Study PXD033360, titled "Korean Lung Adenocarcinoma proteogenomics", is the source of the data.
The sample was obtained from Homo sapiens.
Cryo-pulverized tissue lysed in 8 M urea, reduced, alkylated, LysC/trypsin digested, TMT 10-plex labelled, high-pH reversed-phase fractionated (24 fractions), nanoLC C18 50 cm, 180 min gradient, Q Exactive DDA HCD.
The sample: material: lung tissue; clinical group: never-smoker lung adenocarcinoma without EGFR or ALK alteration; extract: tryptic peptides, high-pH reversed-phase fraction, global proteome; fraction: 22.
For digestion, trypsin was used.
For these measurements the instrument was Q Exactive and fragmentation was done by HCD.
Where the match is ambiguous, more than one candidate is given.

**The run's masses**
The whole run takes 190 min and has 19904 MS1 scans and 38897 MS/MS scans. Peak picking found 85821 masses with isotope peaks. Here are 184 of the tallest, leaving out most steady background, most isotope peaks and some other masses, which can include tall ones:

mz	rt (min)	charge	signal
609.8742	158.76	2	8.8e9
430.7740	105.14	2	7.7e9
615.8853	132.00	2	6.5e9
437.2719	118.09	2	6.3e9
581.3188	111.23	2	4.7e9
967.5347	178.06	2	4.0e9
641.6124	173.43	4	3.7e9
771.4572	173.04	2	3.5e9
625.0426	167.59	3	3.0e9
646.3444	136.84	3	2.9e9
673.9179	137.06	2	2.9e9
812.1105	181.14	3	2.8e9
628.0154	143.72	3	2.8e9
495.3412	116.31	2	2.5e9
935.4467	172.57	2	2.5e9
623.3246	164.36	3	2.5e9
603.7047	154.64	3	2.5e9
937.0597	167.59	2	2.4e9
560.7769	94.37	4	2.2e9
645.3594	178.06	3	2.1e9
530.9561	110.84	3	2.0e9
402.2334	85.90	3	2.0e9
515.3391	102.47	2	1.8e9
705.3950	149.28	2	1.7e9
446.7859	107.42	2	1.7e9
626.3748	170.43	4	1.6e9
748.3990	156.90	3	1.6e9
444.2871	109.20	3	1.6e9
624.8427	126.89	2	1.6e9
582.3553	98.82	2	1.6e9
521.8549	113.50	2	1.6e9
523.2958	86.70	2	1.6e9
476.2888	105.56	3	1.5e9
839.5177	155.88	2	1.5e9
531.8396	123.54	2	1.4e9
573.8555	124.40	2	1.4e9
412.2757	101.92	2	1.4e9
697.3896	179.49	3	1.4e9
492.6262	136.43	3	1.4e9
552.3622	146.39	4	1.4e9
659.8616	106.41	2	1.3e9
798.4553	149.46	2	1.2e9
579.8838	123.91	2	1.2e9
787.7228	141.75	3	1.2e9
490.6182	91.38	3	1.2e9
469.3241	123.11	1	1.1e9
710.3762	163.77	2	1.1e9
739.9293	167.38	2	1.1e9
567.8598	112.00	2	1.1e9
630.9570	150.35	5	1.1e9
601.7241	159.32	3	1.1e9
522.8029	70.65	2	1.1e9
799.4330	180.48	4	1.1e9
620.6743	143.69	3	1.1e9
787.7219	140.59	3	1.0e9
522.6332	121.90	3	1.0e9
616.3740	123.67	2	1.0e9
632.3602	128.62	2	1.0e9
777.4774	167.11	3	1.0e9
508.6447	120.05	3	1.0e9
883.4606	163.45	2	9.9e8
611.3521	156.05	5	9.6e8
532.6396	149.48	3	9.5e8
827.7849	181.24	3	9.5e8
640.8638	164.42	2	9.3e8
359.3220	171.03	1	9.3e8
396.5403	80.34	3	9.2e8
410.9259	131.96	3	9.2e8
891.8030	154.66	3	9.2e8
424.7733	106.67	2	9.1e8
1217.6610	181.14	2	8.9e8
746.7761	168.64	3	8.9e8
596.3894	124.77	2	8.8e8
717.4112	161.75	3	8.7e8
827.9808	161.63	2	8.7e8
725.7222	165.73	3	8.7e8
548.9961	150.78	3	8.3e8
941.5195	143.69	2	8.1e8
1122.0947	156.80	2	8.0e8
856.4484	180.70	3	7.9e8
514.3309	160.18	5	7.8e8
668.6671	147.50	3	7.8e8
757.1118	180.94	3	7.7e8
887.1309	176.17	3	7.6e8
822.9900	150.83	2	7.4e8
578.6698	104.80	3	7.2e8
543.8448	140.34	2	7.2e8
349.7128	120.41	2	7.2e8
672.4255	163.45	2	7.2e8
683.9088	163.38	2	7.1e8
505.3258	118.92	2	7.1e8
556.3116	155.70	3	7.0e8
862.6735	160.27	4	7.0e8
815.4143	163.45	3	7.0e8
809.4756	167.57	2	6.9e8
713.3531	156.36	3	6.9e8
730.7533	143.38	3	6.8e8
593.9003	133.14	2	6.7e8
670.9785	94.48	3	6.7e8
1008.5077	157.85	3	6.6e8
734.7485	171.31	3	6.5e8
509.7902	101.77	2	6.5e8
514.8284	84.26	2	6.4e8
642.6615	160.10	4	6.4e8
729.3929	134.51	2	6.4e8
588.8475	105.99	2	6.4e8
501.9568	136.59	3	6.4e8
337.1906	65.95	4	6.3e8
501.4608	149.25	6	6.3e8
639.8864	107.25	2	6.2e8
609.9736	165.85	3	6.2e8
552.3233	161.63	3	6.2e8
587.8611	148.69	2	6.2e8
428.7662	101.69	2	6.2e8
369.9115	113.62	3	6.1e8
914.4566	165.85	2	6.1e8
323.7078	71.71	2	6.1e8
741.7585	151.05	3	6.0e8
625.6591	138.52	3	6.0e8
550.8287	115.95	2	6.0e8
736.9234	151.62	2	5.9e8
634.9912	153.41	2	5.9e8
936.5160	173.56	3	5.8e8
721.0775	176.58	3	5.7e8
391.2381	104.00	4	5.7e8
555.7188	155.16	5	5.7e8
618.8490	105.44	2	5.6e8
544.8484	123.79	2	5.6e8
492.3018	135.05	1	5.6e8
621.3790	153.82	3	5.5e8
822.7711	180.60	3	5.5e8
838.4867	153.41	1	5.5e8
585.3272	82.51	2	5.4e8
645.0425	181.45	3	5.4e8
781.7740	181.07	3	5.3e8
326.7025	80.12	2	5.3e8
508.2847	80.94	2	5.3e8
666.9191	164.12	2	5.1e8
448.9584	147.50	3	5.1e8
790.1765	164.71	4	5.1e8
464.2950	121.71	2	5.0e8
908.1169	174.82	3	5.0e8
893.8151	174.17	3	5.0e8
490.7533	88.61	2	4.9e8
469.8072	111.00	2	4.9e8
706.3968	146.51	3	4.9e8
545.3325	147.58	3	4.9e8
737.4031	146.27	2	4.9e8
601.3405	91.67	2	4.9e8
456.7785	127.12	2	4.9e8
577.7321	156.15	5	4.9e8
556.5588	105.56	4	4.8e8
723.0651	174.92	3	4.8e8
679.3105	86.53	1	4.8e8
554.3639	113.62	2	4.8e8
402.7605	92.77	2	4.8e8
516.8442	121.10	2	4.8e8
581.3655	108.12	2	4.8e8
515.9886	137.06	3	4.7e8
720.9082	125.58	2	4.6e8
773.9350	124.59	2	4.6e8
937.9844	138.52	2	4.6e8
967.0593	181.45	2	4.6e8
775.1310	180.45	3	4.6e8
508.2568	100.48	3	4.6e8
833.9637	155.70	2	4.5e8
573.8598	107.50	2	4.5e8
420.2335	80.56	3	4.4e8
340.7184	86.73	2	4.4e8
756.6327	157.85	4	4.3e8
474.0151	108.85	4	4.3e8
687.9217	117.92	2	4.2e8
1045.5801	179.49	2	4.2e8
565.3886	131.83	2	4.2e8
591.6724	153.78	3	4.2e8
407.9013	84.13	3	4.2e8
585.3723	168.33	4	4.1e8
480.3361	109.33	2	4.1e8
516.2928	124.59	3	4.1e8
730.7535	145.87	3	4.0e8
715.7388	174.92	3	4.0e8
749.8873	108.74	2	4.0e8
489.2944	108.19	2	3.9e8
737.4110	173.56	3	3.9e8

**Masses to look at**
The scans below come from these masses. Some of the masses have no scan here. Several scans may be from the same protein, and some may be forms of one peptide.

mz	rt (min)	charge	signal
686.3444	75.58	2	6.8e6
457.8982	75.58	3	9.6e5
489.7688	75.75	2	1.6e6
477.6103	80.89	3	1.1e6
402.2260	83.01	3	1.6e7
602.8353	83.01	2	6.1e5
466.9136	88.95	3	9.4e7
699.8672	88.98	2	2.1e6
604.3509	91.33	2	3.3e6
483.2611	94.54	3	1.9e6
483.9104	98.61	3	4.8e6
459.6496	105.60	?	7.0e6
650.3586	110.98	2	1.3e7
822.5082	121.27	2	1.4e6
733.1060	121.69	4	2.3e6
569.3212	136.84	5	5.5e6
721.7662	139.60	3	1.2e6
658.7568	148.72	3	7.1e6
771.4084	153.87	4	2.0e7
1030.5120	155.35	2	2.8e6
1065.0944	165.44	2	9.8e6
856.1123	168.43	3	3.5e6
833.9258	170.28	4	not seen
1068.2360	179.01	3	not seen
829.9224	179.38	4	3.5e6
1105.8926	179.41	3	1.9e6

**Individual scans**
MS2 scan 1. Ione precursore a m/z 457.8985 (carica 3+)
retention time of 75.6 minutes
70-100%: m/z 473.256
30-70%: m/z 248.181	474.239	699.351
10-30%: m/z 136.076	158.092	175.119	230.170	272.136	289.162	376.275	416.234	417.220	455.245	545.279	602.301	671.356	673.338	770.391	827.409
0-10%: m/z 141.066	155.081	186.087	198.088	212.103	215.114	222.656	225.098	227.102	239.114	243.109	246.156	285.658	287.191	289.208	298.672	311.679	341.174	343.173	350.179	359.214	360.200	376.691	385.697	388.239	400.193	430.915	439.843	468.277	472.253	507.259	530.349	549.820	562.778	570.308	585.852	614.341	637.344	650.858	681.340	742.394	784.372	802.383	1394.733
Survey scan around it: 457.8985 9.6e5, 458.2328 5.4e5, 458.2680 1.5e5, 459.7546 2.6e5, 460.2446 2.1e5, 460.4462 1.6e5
Annotation:
y1 175.119
y3 289.162
y4 360.200
y5 417.220
y6 474.239
y7 545.279
y8 602.301
y9 673.338
y10 802.383
b1 287.191
b2 416.234
b3 473.256
b4 570.308
b5 699.351
b6 770.391
b7 827.409
y1-NH3 158.092
y2-NH3 215.114
y3-NH3 272.136
y4-NH3 343.173
y5-NH3 400.193
y10-H2O 784.372
b3-H2O 455.245
b5-H2O 681.340
a2 388.239
a5 671.356
a6 742.394
internal GP 155.081
internal GAG 186.087
internal PE 227.102
internal GAGG 243.109
tag ion 230.170
Rank 1: [TMT6plex]-GEGPEAGAGGAGGR
Confidence: high
Competing matches: n/a
Protein: Isoform 2 of Extended synaptotagmin-2 (ESYT2, A0FGR8-2)

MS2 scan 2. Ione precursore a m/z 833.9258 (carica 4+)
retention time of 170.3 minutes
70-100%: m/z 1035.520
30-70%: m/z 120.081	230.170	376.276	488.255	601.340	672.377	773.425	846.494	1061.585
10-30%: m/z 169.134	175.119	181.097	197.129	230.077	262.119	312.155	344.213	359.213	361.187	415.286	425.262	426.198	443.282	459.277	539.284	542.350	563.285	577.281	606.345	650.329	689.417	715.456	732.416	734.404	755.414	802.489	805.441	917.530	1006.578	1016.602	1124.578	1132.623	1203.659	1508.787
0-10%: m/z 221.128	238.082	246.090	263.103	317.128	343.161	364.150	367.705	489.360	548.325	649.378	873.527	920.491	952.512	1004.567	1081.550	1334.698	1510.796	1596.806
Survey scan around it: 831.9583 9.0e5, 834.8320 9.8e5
Annotation:
y1 175.119
y3 425.262
b1 359.213
b2 488.255
b3 601.340
b4 672.377
b5 773.425
b6 920.491
b7 1035.520
y5-NH3 649.378
y7-CH4SO 846.494
y8-CH4SO 917.530
y9-CH4SO 1004.567
y10-CH4SO 1061.585
y11-CH4SO 1132.623
y12-CH4SO 1203.659
y13-CH4SO 1334.698
b5-H2O 755.414
internal DPV 312.155
internal NMA 317.128
internal DNI 343.161
internal VFN 361.187
internal TFD 364.150
internal PVDN 426.198
internal PVDNI 539.284
immonium F 120.081
tag ion 230.170
Rank 1: [TMT6plex]-EELATFDPVDNIVFNMAAGSAPM[Oxidation]QLHLR at M+1
Confidence: medium
Competing matches: [TMT6plex]-EELATFDPVDNIVFNM[Oxidation]AAGSAPMQLHLR at M+1 [very low]
Positional isomers that this scan does not fully resolve.
Protein: Apolipoprotein M (APOM, O95445), if the peptide is right

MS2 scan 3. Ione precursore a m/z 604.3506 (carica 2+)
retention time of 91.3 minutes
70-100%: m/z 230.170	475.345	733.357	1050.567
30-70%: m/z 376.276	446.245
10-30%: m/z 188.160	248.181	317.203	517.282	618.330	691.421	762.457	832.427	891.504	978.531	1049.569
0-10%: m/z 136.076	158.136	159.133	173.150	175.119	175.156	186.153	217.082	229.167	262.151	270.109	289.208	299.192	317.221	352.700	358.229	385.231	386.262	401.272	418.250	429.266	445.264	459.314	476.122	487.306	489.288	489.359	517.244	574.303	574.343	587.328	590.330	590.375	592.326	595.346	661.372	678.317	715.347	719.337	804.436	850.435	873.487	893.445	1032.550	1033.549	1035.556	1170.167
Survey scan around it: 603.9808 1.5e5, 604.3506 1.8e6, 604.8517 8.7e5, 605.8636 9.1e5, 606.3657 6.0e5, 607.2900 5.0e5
Annotation:
y1 376.276
y2 475.345
y3 590.375
y4 691.421
y5 762.457
y6 891.504
b1 317.203
b2 446.245
b3 517.282
b4 618.330
b5 733.357
b6 832.427
y6-H2O 873.487
b5-H2O 715.347
a1 289.208
a2 418.250
a3 489.288
a6 804.436
precursor-H2O++ 595.346
internal TD 217.082
tag ion 230.170
Rank 1: [TMT6plex]-SEATDVK[TMT6plex]
Confidence: high
Competing matches: n/a
Protein: Myoferlin (MYOF, Q9NZM1)

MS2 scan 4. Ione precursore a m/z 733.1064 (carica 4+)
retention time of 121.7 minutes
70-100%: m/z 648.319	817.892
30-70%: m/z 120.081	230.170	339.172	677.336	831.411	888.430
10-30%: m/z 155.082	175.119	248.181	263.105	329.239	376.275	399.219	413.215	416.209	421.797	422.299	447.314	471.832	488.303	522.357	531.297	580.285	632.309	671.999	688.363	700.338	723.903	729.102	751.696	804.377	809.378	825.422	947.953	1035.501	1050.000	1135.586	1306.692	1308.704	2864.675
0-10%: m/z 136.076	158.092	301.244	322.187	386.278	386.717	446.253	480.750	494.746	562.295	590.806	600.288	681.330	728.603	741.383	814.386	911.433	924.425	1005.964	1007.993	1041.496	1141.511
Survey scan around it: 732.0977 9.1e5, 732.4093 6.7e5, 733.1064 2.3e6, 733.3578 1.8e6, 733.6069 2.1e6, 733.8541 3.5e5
Annotation:
y1 175.119
y2 322.187
y5 580.285
y6 677.336
y6++ 339.172
y8 831.411
y8++ 416.209
y9 888.430
y10 1035.501
b18++ 947.953
b19+++ 681.330
b20++ 1050.000
b20+++ 700.338
b22+++ 751.696
y1-NH3 158.092
y8-NH3 814.386
b6-NH3 741.383
b20-NH3++ 1041.496
precursor-H2O++++ 728.603
immonium F 120.081
tag ion 230.170
Rank 1: [TMT6plex]-SGRGGNFGFGDSR[Dimethyl]GGGGNFGPGPGSNFR
Confidence: very low
Competing matches: n/a
Protein: Heterogeneous nuclear ribonucleoproteins A2/B1 (HNRNPA2B1, P22626), if the peptide is right

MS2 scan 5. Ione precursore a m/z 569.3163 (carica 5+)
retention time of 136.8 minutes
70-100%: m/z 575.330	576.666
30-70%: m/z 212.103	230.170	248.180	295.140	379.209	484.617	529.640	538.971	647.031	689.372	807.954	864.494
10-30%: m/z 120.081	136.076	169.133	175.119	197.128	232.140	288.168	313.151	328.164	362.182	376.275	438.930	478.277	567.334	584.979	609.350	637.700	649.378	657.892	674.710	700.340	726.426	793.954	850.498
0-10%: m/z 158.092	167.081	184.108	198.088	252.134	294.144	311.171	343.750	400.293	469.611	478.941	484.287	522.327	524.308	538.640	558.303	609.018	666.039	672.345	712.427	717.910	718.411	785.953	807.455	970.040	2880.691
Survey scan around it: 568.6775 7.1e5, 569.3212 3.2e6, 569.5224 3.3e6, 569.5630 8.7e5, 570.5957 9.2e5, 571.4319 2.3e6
Annotation:
y1 175.119
y2 232.140
y3 379.209
y4 478.277
y5 575.330
y5++ 288.168
y6 689.372
b2++ 343.750
b3++ 400.293
b5++ 522.327
b7++ 657.892
b7+++ 438.930
b8++ 726.426
b8+++ 484.617
b9++ 807.954
b9+++ 538.971
b10++ 864.494
b10+++ 576.666
b11+++ 609.018
b12++ 970.040
b12+++ 647.031
b14+++ 718.411
y1-NH3 158.092
y3-NH3 362.182
y5-NH3 558.303
y6-NH3 672.345
b7-NH3++ 649.378
b8-NH3++ 717.910
internal PV-CO 169.133
internal PN-CO 184.108
internal PV 197.128
internal PN 212.103
internal PNT-H2O 295.140
internal NPV 311.171
internal PNT 313.151
immonium F 120.081
immonium Y 136.076
tag ion 230.170
b11+++ iso1 609.350
Rank 1: [TMT6plex]-K[TMT6plex]VIEDRDHYIPNTLNPVFGR at M+1
Confidence: medium
Competing matches: [TMT6plex]-K[TMT6plex]VIEDRDHYIPN[Deamidated]TLNPVFGR [very low]
Deamidation and a 13C precursor both add about 1 Da.
Protein: Myoferlin (MYOF, Q9NZM1)

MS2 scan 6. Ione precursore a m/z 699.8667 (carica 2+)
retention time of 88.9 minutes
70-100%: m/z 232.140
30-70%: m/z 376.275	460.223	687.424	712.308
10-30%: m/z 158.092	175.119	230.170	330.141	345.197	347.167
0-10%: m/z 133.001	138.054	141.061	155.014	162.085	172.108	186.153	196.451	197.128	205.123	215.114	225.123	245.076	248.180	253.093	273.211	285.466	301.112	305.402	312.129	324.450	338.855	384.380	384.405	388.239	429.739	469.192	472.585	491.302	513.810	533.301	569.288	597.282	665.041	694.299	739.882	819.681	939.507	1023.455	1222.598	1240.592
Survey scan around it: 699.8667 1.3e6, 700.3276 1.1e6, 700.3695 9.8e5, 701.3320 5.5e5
Annotation:
y1 376.275
y2 491.302
y4 687.424
y6 939.507
b1 345.197
b2 460.223
b3 597.282
b4 712.308
b7 1023.455
b4-H2O 694.299
a3 569.288
internal PV 197.128
internal DH 253.093
tag ion 230.170
Rank 1: [TMT6plex]-DDHDPVDK[TMT6plex]
Confidence: high
Competing matches: n/a
Protein: Heterogeneous nuclear ribonucleoproteins A2/B1 (HNRNPA2B1, P22626)

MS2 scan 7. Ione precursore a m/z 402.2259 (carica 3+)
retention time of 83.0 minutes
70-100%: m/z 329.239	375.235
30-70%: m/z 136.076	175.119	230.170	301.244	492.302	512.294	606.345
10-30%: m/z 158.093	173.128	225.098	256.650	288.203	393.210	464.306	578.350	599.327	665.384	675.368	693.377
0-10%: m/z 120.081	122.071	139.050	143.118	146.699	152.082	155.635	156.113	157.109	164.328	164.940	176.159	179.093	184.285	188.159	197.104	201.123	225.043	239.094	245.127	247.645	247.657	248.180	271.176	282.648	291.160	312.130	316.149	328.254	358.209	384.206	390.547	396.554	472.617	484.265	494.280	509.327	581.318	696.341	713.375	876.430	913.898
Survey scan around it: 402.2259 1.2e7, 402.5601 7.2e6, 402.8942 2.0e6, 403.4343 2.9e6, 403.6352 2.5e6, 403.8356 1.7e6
Annotation:
y1 175.119
y2 288.203
y3 375.235
y4 512.294
y4++ 256.650
y5 599.327
y6 713.375
y7 876.430
b1 329.239
b2 492.302
b3 606.345
b4 693.377
y1-H2O 157.109
y1-NH3 158.093
y2-NH3 271.176
y3-NH3 358.209
y4-H2O 494.280
y4-H2O++ 247.645
y5-H2O 581.318
y5-H2O++ 291.160
y6-NH3 696.341
b4-H2O 675.368
a1 301.244
a2 464.306
a3 578.350
a4 665.384
precursor-NH3+++ 396.554
internal SL-CO 173.128
internal SH-CO 197.104
internal SL 201.123
internal SH 225.098
internal SHS 312.130
immonium Y 136.076
tag ion 230.170
Rank 1: [TMT6plex]-VYNSHSLR
Confidence: high
Competing matches: n/a
Protein: Myoferlin (MYOF, Q9NZM1)

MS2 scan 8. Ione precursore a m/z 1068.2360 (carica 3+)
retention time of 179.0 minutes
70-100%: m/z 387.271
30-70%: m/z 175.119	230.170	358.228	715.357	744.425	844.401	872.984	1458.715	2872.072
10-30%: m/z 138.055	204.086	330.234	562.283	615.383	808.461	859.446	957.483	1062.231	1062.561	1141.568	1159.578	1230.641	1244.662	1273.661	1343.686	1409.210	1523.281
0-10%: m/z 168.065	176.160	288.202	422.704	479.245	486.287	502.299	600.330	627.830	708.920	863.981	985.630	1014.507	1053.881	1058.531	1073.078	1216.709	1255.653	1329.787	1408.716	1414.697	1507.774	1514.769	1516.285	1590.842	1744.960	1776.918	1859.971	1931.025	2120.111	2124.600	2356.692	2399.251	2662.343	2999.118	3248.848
Annotation:
y1 175.119
y2 288.202
y3 387.271
y4 502.299
y5 615.383
y6 744.425
y7 859.446
y8 1216.709
y9 1329.787
y10++ 708.920
y12++ 808.461
y13 1744.960
y13++ 872.984
y14 1859.971
y15 1931.025
y17++ 1073.078
y20++ 1244.662
b1 358.228
b2 486.287
b3 600.330
b4 715.357
b5 844.401
b6 957.483
b7 1058.531
b8 1159.578
b10 1343.686
b11 1458.715
b21++ 1408.716
y13-H2O++ 863.981
b8-H2O 1141.568
a1 330.234
precursor-H2O+++ 1062.231
precursor-NH3+++ 1062.561
tag ion 230.170
b21++ iso1 1409.210
Rank 1: [TMT6plex]-QQNDELTTLADEAQSLK[TMT6plex]DEIDVLR
Confidence: high
Competing matches: n/a
Protein: Protein Hook homolog 3 (HOOK3, Q86VS8)

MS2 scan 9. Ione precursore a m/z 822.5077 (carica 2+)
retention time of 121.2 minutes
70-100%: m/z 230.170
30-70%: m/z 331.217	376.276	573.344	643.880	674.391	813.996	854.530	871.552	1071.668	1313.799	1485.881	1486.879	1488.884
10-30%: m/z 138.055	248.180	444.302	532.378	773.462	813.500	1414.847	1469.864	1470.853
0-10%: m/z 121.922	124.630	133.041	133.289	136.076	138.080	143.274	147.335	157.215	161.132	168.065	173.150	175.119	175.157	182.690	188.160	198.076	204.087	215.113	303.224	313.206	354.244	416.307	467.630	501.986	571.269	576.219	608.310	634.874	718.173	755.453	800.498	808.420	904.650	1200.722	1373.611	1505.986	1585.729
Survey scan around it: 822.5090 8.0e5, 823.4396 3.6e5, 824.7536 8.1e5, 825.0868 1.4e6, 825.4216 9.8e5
Annotation:
y1 376.276
y2 532.378
y5 871.552
y7 1071.668
y8 1200.722
y9 1313.799
b1 331.217
b2 444.302
b3 573.344
b4 674.391
b5 773.462
b9++ 634.874
y5-NH3 854.530
b5-H2O 755.453
a1 303.224
a2 416.307
precursor-H2O++ 813.500
precursor-NH3++ 813.996
tag ion 230.170
Rank 1: [TMT6plex]-TLETVPLERK[TMT6plex]
Confidence: high
Competing matches: n/a
Protein: Heterogeneous nuclear ribonucleoproteins A2/B1 (HNRNPA2B1, P22626)

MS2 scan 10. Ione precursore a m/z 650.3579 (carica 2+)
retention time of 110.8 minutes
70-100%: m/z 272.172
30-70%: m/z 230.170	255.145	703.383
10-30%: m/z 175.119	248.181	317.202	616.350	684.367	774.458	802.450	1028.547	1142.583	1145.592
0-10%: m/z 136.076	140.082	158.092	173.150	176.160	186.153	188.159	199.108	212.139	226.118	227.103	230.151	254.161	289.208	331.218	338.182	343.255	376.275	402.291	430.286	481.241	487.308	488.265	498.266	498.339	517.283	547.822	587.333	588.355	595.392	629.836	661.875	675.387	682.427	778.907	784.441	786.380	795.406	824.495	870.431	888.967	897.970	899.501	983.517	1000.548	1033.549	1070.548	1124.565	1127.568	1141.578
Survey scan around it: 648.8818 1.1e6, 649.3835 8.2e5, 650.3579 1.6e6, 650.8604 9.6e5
Annotation:
y1 175.119
y2 272.172
y4 498.266
y6 684.367
y8 870.431
y9 983.517
b1 317.202
b2 430.286
b3 487.308
b4 616.350
b5 703.383
b6 802.450
b7 899.501
b8 1028.547
y1-NH3 158.092
y2-H2O 254.161
y2-NH3 255.145
y4-NH3 481.241
y7-H2O 795.406
b6-H2O 784.441
a1 289.208
a2 402.291
a4 588.355
a5 675.387
a6 774.458
a8 1000.548
internal PE-CO 199.108
internal PE 227.103
tag ion 230.170
Rank 1: [TMT6plex]-SIGESVPEPR
Confidence: high
Competing matches: n/a
Protein: Mannose-1-phosphate guanylyltransferase catalytic subunit beta (GMPPB, Q9Y5P6)

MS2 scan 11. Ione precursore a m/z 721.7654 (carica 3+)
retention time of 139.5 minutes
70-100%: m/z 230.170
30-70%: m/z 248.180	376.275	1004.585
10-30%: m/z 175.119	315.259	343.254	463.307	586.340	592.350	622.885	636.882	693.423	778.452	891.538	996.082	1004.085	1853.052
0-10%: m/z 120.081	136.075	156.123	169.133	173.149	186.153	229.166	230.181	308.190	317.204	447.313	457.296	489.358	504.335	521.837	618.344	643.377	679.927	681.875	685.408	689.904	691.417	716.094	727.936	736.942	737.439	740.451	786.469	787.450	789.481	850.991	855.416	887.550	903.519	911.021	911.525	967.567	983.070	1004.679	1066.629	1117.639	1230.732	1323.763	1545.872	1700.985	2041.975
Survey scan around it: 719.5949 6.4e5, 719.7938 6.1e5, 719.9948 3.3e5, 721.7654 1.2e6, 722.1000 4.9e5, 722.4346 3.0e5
Annotation:
y1 376.275
y2 463.307
y3 592.350
y4 691.417
y5 778.452
y6 891.538
y10++ 789.481
y12++ 911.021
b1 343.254
b2 457.296
b3 586.340
b4 685.408
b5++ 521.837
b7++ 636.882
b8++ 693.423
b9++ 736.942
b10++ 786.469
b11 1700.985
b11++ 850.991
b9-H2O++ 727.936
a1 315.259
precursor-NH3+++ 716.094
tag ion 230.170
y12++ iso1 911.525
Rank 1: [TMT6plex]-INEVK[TMT6plex]TEISVESK[TMT6plex]
Confidence: high
Competing matches: n/a
Protein: Twinfilin-2 (TWF2, Q6IBS0)

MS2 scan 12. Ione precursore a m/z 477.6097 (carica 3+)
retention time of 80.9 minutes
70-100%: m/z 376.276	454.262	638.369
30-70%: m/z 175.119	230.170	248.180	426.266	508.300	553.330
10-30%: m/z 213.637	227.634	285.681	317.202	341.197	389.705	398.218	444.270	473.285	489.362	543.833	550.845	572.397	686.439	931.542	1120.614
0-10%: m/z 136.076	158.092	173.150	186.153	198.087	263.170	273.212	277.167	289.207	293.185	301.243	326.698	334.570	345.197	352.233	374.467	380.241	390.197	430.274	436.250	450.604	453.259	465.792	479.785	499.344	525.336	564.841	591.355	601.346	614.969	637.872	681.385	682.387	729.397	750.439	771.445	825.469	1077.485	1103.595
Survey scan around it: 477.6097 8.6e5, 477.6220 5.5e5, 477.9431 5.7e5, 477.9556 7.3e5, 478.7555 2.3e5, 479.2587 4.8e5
Annotation:
y1 376.276
y2 489.362
y4 750.439
b1 317.202
b2 454.262
b2++ 227.634
b3 553.330
b3++ 277.167
b4 681.385
b4++ 341.197
b5++ 398.218
y3-CH4SO 572.397
y4-CH4SO 686.439
b2-H2O 436.250
b5-NH3++ 389.705
a1 289.207
a2 426.266
a3 525.336
tag ion 230.170
Rank 1: [TMT6plex]-SHVQNM[Oxidation]IK[TMT6plex]
Confidence: high
Competing matches: n/a
Protein: Large ribosomal subunit protein uL6 (RPL9, P32969)

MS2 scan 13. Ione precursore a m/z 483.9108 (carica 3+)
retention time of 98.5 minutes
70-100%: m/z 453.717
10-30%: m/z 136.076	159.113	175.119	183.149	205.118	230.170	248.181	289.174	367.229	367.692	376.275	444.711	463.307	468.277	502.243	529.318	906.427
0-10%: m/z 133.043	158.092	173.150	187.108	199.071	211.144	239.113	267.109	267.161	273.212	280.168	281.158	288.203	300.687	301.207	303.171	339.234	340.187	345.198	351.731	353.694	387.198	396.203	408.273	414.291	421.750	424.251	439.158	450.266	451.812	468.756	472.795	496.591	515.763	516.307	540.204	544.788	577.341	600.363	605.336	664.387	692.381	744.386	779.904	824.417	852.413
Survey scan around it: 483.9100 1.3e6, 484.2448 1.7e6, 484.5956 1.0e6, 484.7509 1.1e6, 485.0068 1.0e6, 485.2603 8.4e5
Annotation:
y2 205.118
b1 367.229
b2 468.277
b3 605.336
b3++ 303.171
b4++ 367.692
b5++ 396.203
b6 906.427
b6++ 453.717
b7++ 502.243
y2-H2O 187.108
b2-H2O 450.266
b5-H2O++ 387.198
b6-H2O++ 444.711
a1 339.234
a3 577.341
internal PL-CO 183.149
internal PL 211.144
internal TH 239.113
internal HE 267.109
internal PLE 340.187
internal HEGD 439.158
tag ion 230.170
Rank 1: [TMT6plex]-HTHEGDPLESV
Confidence: high
Competing matches: n/a
Protein: Twinfilin-2 (TWF2, Q6IBS0)

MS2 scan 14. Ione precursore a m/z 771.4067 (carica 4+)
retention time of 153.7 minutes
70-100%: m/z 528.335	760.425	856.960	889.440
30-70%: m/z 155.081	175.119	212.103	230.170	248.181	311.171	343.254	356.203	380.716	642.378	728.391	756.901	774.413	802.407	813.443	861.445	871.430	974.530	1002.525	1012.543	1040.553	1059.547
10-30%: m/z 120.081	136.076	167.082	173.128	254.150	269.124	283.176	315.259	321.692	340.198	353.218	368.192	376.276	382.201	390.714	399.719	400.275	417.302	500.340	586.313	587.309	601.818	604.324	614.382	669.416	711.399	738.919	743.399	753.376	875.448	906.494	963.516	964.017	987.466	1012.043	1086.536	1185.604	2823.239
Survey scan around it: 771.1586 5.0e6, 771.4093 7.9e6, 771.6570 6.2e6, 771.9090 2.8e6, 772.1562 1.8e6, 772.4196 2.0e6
Annotation:
y1 175.119
y6 760.425
y6++ 380.716
y6+++ 254.150
y7 875.448
y10++ 601.818
y13++ 728.391
y14++ 756.901
y15++ 813.443
y16++ 856.960
y17++ 906.494
y18++ 963.516
y19++ 1012.043
y20++ 1040.553
b1 343.254
b2 400.275
b3 528.335
b4 642.378
b5 802.407
b6 889.440
b7 1002.525
b8 1059.547
y4-NH3 587.309
y6-NH3 743.399
y8-NH3 987.466
y9-NH3 1086.536
y10-NH3 1185.604
b6-H2O 871.430
a1 315.259
a3 500.340
a4 614.382
a5 774.413
a6 861.445
a7 974.530
internal GP 155.081
internal PN 212.103
internal GPN 269.124
internal PNV 311.171
internal PGVV 353.218
internal GPNV 368.192
tag ion 230.170
y18++ iso1 964.017
y19++ iso1 1012.543
Rank 1: [TMT6plex]-IGQNC[Carbamidomethyl]SIGPNVSLGPGVVVEDGVC[Carbamidomethyl]IRR at M+1
Confidence: high
Competing matches: n/a
Protein: Mannose-1-phosphate guanylyltransferase catalytic subunit beta (GMPPB, Q9Y5P6)

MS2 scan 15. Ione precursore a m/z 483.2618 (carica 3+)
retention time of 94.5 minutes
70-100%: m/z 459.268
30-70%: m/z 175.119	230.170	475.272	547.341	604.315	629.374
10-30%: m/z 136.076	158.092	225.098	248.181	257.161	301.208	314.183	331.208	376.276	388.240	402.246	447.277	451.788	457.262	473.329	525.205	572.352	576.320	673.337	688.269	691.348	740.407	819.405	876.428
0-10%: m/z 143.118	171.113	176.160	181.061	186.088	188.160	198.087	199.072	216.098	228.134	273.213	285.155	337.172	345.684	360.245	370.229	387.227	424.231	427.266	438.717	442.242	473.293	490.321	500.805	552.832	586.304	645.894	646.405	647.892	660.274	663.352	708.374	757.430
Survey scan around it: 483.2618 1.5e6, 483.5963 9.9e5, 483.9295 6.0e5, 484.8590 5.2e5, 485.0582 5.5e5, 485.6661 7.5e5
Annotation:
y1 175.119
y3 331.208
y4 402.246
y5 459.268
y6 572.352
y7 629.374
y8 757.430
b1 301.208
b2 388.240
b3 475.272
b4 604.315
b5 691.348
b6 819.405
b7 876.428
y1-NH3 158.092
y2-NH3 257.161
y3-NH3 314.183
y5-NH3 442.242
y8-NH3 740.407
b2-H2O 370.229
b3-H2O 457.262
b4-H2O 586.304
b5-H2O 673.337
a1 273.213
a2 360.245
a3 447.277
a4 576.320
a5 663.352
internal GL-CO 143.118
internal GL 171.113
internal QG 186.088
internal SQ-H2O 198.087
internal SQ 216.098
internal GLG 228.134
internal GAGV 285.155
tag ion 230.170
Rank 1: [TMT6plex]-ASSESQGLGAGVR
Confidence: high
Competing matches: n/a
Protein: Isoform 2 of Melanophilin (MLPH, Q9BV36-2) (or a close relative)

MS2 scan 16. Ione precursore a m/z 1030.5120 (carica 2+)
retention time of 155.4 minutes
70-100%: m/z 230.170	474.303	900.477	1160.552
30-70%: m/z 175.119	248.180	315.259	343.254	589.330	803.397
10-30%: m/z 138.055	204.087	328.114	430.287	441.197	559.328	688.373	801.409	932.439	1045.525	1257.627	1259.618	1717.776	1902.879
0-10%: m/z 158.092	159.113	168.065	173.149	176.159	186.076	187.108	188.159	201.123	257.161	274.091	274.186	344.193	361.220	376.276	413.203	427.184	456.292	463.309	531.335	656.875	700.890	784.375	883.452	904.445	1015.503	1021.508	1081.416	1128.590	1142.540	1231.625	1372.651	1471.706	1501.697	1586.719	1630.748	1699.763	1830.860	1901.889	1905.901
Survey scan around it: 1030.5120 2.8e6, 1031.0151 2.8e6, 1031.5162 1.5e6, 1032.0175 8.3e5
Annotation:
y1 175.119
y2 274.186
y3 361.220
y4 474.303
y5 589.330
y7 801.409
y8 900.477
y9 1015.503
y10 1128.590
y11 1257.627
y12 1372.651
y13 1501.697
y14 1630.748
y15 1717.776
b1 343.254
b2 430.287
b3 559.328
b4 688.373
b5 803.397
b6 932.439
b7 1045.525
b8 1160.552
b9 1259.618
b11 1471.706
b12 1586.719
y1-NH3 158.092
y2-NH3 257.161
y3-NH3 344.193
y4-H2O 456.292
y7-NH3 784.375
y8-NH3 883.452
y15-H2O 1699.763
b8-H2O 1142.540
a1 315.259
a3 531.335
a6 904.445
a9 1231.625
precursor-H2O++ 1021.508
internal SV-CO 159.113
internal SV 187.108
internal IS 201.123
internal PDD 328.114
internal DVPD 427.184
internal PDDI 441.197
tag ion 230.170
Rank 1: [TMT6plex]-ISEEDELDVPDDISVR
Confidence: high
Competing matches: n/a
Protein: Fibronectin type III domain-containing protein 1 (FNDC1, Q4ZHG4)

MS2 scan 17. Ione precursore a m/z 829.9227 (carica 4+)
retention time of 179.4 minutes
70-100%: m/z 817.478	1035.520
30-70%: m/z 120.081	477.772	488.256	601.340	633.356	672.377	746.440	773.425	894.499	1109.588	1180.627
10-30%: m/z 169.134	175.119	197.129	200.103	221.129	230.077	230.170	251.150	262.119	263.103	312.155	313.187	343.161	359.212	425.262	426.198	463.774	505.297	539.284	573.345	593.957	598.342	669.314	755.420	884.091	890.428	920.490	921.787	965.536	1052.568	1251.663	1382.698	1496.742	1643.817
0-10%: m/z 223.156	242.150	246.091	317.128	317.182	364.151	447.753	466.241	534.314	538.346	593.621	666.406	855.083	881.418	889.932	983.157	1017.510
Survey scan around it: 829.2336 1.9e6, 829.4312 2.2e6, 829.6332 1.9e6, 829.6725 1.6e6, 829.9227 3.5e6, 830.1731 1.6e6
Annotation:
y1 175.119
y3 425.262
y4 538.346
y5 666.406
y7 894.499
y7++ 447.753
y8 965.536
y9 1052.568
y10 1109.588
y11 1180.627
y12 1251.663
y13 1382.698
y14 1496.742
y15 1643.817
b1 359.212
b2 488.256
b3 601.340
b4 672.377
b5 773.425
b6 920.490
b7 1035.520
b5-H2O 755.420
b7-H2O 1017.510
a3 573.345
internal PV-CO 169.134
internal PV 197.129
internal AAG 200.103
internal LH-CO 223.156
internal DN 230.077
internal QL 242.150
internal NM 246.091
internal LH 251.150
internal FN 262.119
internal FD 263.103
internal DPV 312.155
internal NMA 317.128
internal DNI 343.161
internal TFD 364.151
internal PVDN 426.198
internal PVDNI 539.284
immonium F 120.081
tag ion 230.170
Rank 1: [TMT6plex]-EELATFDPVDNIVFNMAAGSAPMQLHLR at M+1
Confidence: fairly high
Competing matches: n/a
Protein: Apolipoprotein M (APOM, O95445)

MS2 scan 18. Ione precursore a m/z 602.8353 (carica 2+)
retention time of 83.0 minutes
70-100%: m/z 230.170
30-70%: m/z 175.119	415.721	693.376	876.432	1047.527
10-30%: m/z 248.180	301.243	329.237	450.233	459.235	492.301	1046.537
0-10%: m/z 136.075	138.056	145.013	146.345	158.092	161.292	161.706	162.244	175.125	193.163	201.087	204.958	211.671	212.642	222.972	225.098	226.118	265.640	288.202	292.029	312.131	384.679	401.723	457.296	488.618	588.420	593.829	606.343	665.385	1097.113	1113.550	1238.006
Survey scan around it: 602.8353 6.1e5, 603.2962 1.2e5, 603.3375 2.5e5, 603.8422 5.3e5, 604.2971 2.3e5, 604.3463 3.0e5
Same neutral mass as scan 7, in a different charge state and at about the same time. The peaks in common include scan 7's b1, b2, b3, b4, y1, y2 and y7.
Annotation:
y1 175.119
y2 288.202
y7 876.432
b1 329.237
b2 492.301
b3 606.343
b4 693.376
b5++ 415.721
b6++ 459.235
y1-NH3 158.092
b6-H2O++ 450.233
a1 301.243
a4 665.385
precursor-H2O++ 593.829
internal SH 225.098
internal SHS 312.131
immonium Y 136.075
tag ion 230.170
Rank 1: [TMT6plex]-VYNSHSLR
Confidence: high
Competing matches: n/a
Protein: Myoferlin (MYOF, Q9NZM1)

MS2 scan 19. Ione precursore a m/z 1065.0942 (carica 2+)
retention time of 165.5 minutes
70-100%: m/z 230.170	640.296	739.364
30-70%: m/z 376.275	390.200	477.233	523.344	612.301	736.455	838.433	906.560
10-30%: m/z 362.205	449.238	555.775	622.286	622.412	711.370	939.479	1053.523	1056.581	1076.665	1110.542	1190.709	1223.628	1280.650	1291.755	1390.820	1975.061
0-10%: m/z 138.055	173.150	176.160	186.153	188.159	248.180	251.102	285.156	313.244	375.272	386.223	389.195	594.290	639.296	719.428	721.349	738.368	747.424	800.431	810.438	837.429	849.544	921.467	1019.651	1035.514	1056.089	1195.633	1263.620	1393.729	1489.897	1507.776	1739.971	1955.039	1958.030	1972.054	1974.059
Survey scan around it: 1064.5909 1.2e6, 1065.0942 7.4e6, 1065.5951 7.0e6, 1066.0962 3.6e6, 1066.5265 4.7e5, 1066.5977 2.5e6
Annotation:
y1 376.275
y2 523.344
y3 622.412
y4 736.455
y5 849.544
y6 906.560
y7 1019.651
y8 1076.665
y9 1190.709
y10 1291.755
y11 1390.820
y12 1489.897
b1 390.200
b2 477.233
b3 640.296
b4 739.364
b5 838.433
b6 939.479
b7 1053.523
b8 1110.542
b9 1223.628
b10 1280.650
b11 1393.729
b12 1507.776
y4-NH3 719.428
b3-H2O 622.286
b4-H2O 721.349
b6-H2O 921.467
b7-H2O 1035.514
b10-NH3 1263.620
a1 362.205
a2 449.238
a3 612.301
a4 711.370
a5 810.438
a9 1195.633
precursor-H2O++ 1056.089
precursor-NH3++ 1056.581
internal SY 251.102
internal NGL 285.156
tag ion 230.170
Rank 1: [TMT6plex]-C[Carbamidomethyl]SYVVTNGLGINVFK[TMT6plex]
Confidence: high
Competing matches: n/a
Protein: Nicotinamide phosphoribosyltransferase (NAMPT, P43490)

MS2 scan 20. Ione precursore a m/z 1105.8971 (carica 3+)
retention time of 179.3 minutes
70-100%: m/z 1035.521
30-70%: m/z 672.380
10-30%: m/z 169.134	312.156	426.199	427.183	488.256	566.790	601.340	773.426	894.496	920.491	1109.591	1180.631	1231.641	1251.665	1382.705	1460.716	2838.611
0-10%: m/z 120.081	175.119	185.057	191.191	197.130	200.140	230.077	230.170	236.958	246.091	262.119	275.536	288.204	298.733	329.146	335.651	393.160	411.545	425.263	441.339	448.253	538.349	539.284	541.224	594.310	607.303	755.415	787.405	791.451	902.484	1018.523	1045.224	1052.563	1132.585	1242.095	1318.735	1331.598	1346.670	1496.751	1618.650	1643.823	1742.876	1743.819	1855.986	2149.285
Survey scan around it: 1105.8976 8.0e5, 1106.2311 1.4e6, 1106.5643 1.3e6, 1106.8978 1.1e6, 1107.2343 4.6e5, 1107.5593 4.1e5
Annotation:
y1 175.119
y2 288.204
y3 425.263
y4 538.349
y7 894.496
y9 1052.563
y10 1109.591
y11 1180.631
y12 1251.665
y13 1382.705
y14 1496.751
y15 1643.823
y16 1742.876
y17 1855.986
b2 488.256
b3 601.340
b4 672.380
b5 773.426
b6 920.491
b7 1035.521
b8 1132.585
b9 1231.641
b10 1346.670
b11 1460.716
b5-H2O 755.415
b6-H2O 902.484
internal PV-CO 169.134
internal PV 197.130
internal DN 230.077
internal NM 246.091
internal FN 262.119
internal DPV 312.156
internal VDN 329.146
internal FNM 393.160
internal PVDN 426.199
internal DPVD 427.183
internal PVDNI 539.284
internal PMQLH 607.303
immonium F 120.081
tag ion 230.170
Rank 1: [TMT6plex]-EELATFDPVDNIVFNMAAGSAPMQLHLR
Confidence: high
Competing matches: n/a
Protein: Apolipoprotein M (APOM, O95445)

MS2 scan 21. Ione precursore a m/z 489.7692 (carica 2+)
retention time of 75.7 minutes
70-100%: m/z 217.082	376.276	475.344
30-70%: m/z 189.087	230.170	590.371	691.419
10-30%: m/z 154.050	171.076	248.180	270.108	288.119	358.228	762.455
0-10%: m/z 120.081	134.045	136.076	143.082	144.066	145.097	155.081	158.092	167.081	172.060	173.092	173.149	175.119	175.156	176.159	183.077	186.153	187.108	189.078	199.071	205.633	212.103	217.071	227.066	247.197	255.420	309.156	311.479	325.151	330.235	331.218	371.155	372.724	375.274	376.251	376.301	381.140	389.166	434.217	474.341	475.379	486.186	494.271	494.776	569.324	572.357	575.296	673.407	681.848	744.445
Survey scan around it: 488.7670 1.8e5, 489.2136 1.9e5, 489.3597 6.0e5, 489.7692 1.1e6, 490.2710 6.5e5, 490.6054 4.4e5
Relative to scan 3, the neutral mass is about 229.16 Da lighter. The peaks in common include that scan's y1, y2, y3, y4 and y5. Moved by the same mass: that scan's b2 to 217.082, b3 to 288.119, b4 to 389.166.
Annotation:
y1 376.276
y2 475.344
y3 590.371
y4 691.419
y5 762.455
b2 217.082
b3 288.119
b4 389.166
y3-H2O 572.357
y4-H2O 673.407
y5-H2O 744.445
y5-H2O++ 372.724
b2-H2O 199.071
b3-H2O 270.108
b4-H2O 371.155
b5-H2O 486.186
a2 189.087
internal AT-CO 145.097
internal AT-H2O 155.081
internal AT 173.092
tag ion 230.170
Rank 1: SEATDVK[TMT6plex]
Confidence: high
Competing matches: n/a
Protein: Myoferlin (MYOF, Q9NZM1)

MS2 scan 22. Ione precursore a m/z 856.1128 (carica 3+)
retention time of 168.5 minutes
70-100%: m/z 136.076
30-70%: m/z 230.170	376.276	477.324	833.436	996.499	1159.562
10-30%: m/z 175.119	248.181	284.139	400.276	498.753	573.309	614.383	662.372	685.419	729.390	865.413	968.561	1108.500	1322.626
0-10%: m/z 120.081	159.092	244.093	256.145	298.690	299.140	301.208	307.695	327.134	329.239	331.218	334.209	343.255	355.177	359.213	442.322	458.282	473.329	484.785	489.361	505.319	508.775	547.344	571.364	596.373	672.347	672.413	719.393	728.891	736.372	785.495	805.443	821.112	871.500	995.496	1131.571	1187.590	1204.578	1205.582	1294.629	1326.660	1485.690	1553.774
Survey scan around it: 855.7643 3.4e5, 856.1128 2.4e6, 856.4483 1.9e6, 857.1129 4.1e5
Annotation:
y1 376.276
y2 477.324
y3 614.383
y3++ 307.695
y4 685.419
y5 871.500
y6 968.561
b1 301.208
b2 400.276
b3 547.344
b4 662.372
b5 719.393
b6 833.436
b7 996.499
b8 1159.562
b9 1322.626
b10 1485.690
y3-H2O 596.373
y3-H2O++ 298.690
y4-H2O++ 334.209
a6 805.443
a8 1131.571
a9 1294.629
internal PW-CO 256.145
internal PW 284.139
internal YY-CO 299.140
internal YY 327.134
internal PWA 355.177
immonium F 120.081
immonium Y 136.076
immonium W 159.092
tag ion 230.170
Rank 1: [TMT6plex]-AVFDGNYYYYLPWAHTK[TMT6plex]
Confidence: high
Competing matches: n/a
Protein: Myoferlin (MYOF, Q9NZM1)

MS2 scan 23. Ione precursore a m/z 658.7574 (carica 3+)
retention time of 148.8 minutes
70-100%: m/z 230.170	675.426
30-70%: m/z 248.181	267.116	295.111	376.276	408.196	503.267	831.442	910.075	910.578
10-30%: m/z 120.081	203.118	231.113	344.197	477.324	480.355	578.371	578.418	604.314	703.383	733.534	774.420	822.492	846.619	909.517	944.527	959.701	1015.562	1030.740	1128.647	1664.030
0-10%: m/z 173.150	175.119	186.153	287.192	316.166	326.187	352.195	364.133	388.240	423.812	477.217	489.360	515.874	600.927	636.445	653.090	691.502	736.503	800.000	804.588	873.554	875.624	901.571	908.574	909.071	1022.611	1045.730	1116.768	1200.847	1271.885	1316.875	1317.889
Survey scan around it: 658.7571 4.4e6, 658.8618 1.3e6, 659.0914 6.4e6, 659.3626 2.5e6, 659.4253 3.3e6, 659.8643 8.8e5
Annotation:
y1 376.276
y2 733.534
y3 846.619
y3++ 423.812
y4 959.701
y4++ 480.355
y5 1030.740
y5++ 515.874
y7 1200.847
y7++ 600.927
y8 1271.885
y8++ 636.445
y10++ 736.503
b1 287.192
b2 388.240
b3 503.267
b4 604.314
b5 703.383
b6 774.420
b7 831.442
b8 944.527
b9 1015.562
b10 1128.647
b12++ 800.000
tag ion 230.170
Rank 1: [TMT6plex]-GTDTVAGLALIK[TMT6plex]K[TMT6plex]
Confidence: high
Competing matches: n/a
Protein: Nicotinamide phosphoribosyltransferase (NAMPT, P43490)

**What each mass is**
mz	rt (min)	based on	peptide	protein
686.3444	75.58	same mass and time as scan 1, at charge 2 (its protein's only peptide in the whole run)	[TMT6plex]-GEGPEAGAGGAGGR	ESYT2 (rests on one peptide)
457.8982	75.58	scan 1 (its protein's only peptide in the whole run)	[TMT6plex]-GEGPEAGAGGAGGR	ESYT2 (rests on one peptide)
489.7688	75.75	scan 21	SEATDVK[TMT6plex]	MYOF
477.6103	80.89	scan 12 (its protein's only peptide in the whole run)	[TMT6plex]-SHVQNM[Oxidation]IK[TMT6plex]	RPL9 (rests on one peptide)
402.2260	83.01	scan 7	[TMT6plex]-VYNSHSLR	MYOF
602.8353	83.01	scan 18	[TMT6plex]-VYNSHSLR	MYOF
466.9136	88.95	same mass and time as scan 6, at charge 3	[TMT6plex]-DDHDPVDK[TMT6plex]	HNRNPA2B1
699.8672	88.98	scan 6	[TMT6plex]-DDHDPVDK[TMT6plex]	HNRNPA2B1
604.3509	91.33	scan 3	[TMT6plex]-SEATDVK[TMT6plex]	MYOF
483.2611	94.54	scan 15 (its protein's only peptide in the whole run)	[TMT6plex]-ASSESQGLGAGVR	MLPH (or a close relative) (rests on one peptide)
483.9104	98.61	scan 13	[TMT6plex]-HTHEGDPLESV	TWF2
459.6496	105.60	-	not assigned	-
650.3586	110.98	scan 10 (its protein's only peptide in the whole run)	[TMT6plex]-SIGESVPEPR	GMPPB (rests on one peptide)
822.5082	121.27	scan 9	[TMT6plex]-TLETVPLERK[TMT6plex]	HNRNPA2B1
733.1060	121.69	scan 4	[TMT6plex]-SGRGGNFGFGDSR[Dimethyl]GGGGNFGPGPGSNFR (only a guess)	HNRNPA2B1, if the peptide is right
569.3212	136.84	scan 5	[TMT6plex]-K[TMT6plex]VIEDRDHYIPNTLNPVFGR at M+1 (uncertain)	MYOF
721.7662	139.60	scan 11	[TMT6plex]-INEVK[TMT6plex]TEISVESK[TMT6plex]	TWF2
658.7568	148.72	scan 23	[TMT6plex]-GTDTVAGLALIK[TMT6plex]K[TMT6plex]	NAMPT
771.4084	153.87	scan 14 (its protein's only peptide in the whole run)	[TMT6plex]-IGQNC[Carbamidomethyl]SIGPNVSLGPGVVVEDGVC[Carbamidomethyl]IRR at M+1	GMPPB (rests on one peptide)
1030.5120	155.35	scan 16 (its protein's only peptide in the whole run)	[TMT6plex]-ISEEDELDVPDDISVR	FNDC1 (rests on one peptide)
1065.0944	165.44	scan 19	[TMT6plex]-C[Carbamidomethyl]SYVVTNGLGINVFK[TMT6plex]	NAMPT
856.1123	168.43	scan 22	[TMT6plex]-AVFDGNYYYYLPWAHTK[TMT6plex]	MYOF
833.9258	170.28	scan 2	[TMT6plex]-EELATFDPVDNIVFNMAAGSAPM[Oxidation]QLHLR at M+1 (uncertain)	APOM, if the peptide is right
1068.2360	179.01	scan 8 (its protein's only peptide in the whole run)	[TMT6plex]-QQNDELTTLADEAQSLK[TMT6plex]DEIDVLR	HOOK3 (rests on one peptide)
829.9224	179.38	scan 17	[TMT6plex]-EELATFDPVDNIVFNMAAGSAPMQLHLR at M+1	APOM
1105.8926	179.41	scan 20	[TMT6plex]-EELATFDPVDNIVFNMAAGSAPMQLHLR	APOM

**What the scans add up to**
- Scans 3, 5, 7, 18, 21 and 22: 4 peptides of Myoferlin (MYOF, Q9NZM1). These scans cover residues 265-272, 622-638, 742-748 and 1585-1604 of its 2061 residues.
- Scans 6 and 9: 2 peptides of Heterogeneous nuclear ribonucleoproteins A2/B1 (HNRNPA2B1, P22626). These scans cover residues 4-13 and 161-168 of its 353 residues. Scan 4 may belong here too.
- Scans 10 and 14: 2 peptides of Mannose-1-phosphate guanylyltransferase catalytic subunit beta (GMPPB, Q9Y5P6). These scans cover residues 262-288 and 348-357 of its 360 residues.
- Scans 11 and 13: 2 peptides of Twinfilin-2 (TWF2, Q6IBS0). These scans cover residues 159-171 and 243-253 of its 349 residues.
- Scans 19 and 23: 2 peptides of Nicotinamide phosphoribosyltransferase (NAMPT, P43490). These scans cover residues 217-229 and 401-415 of its 491 residues.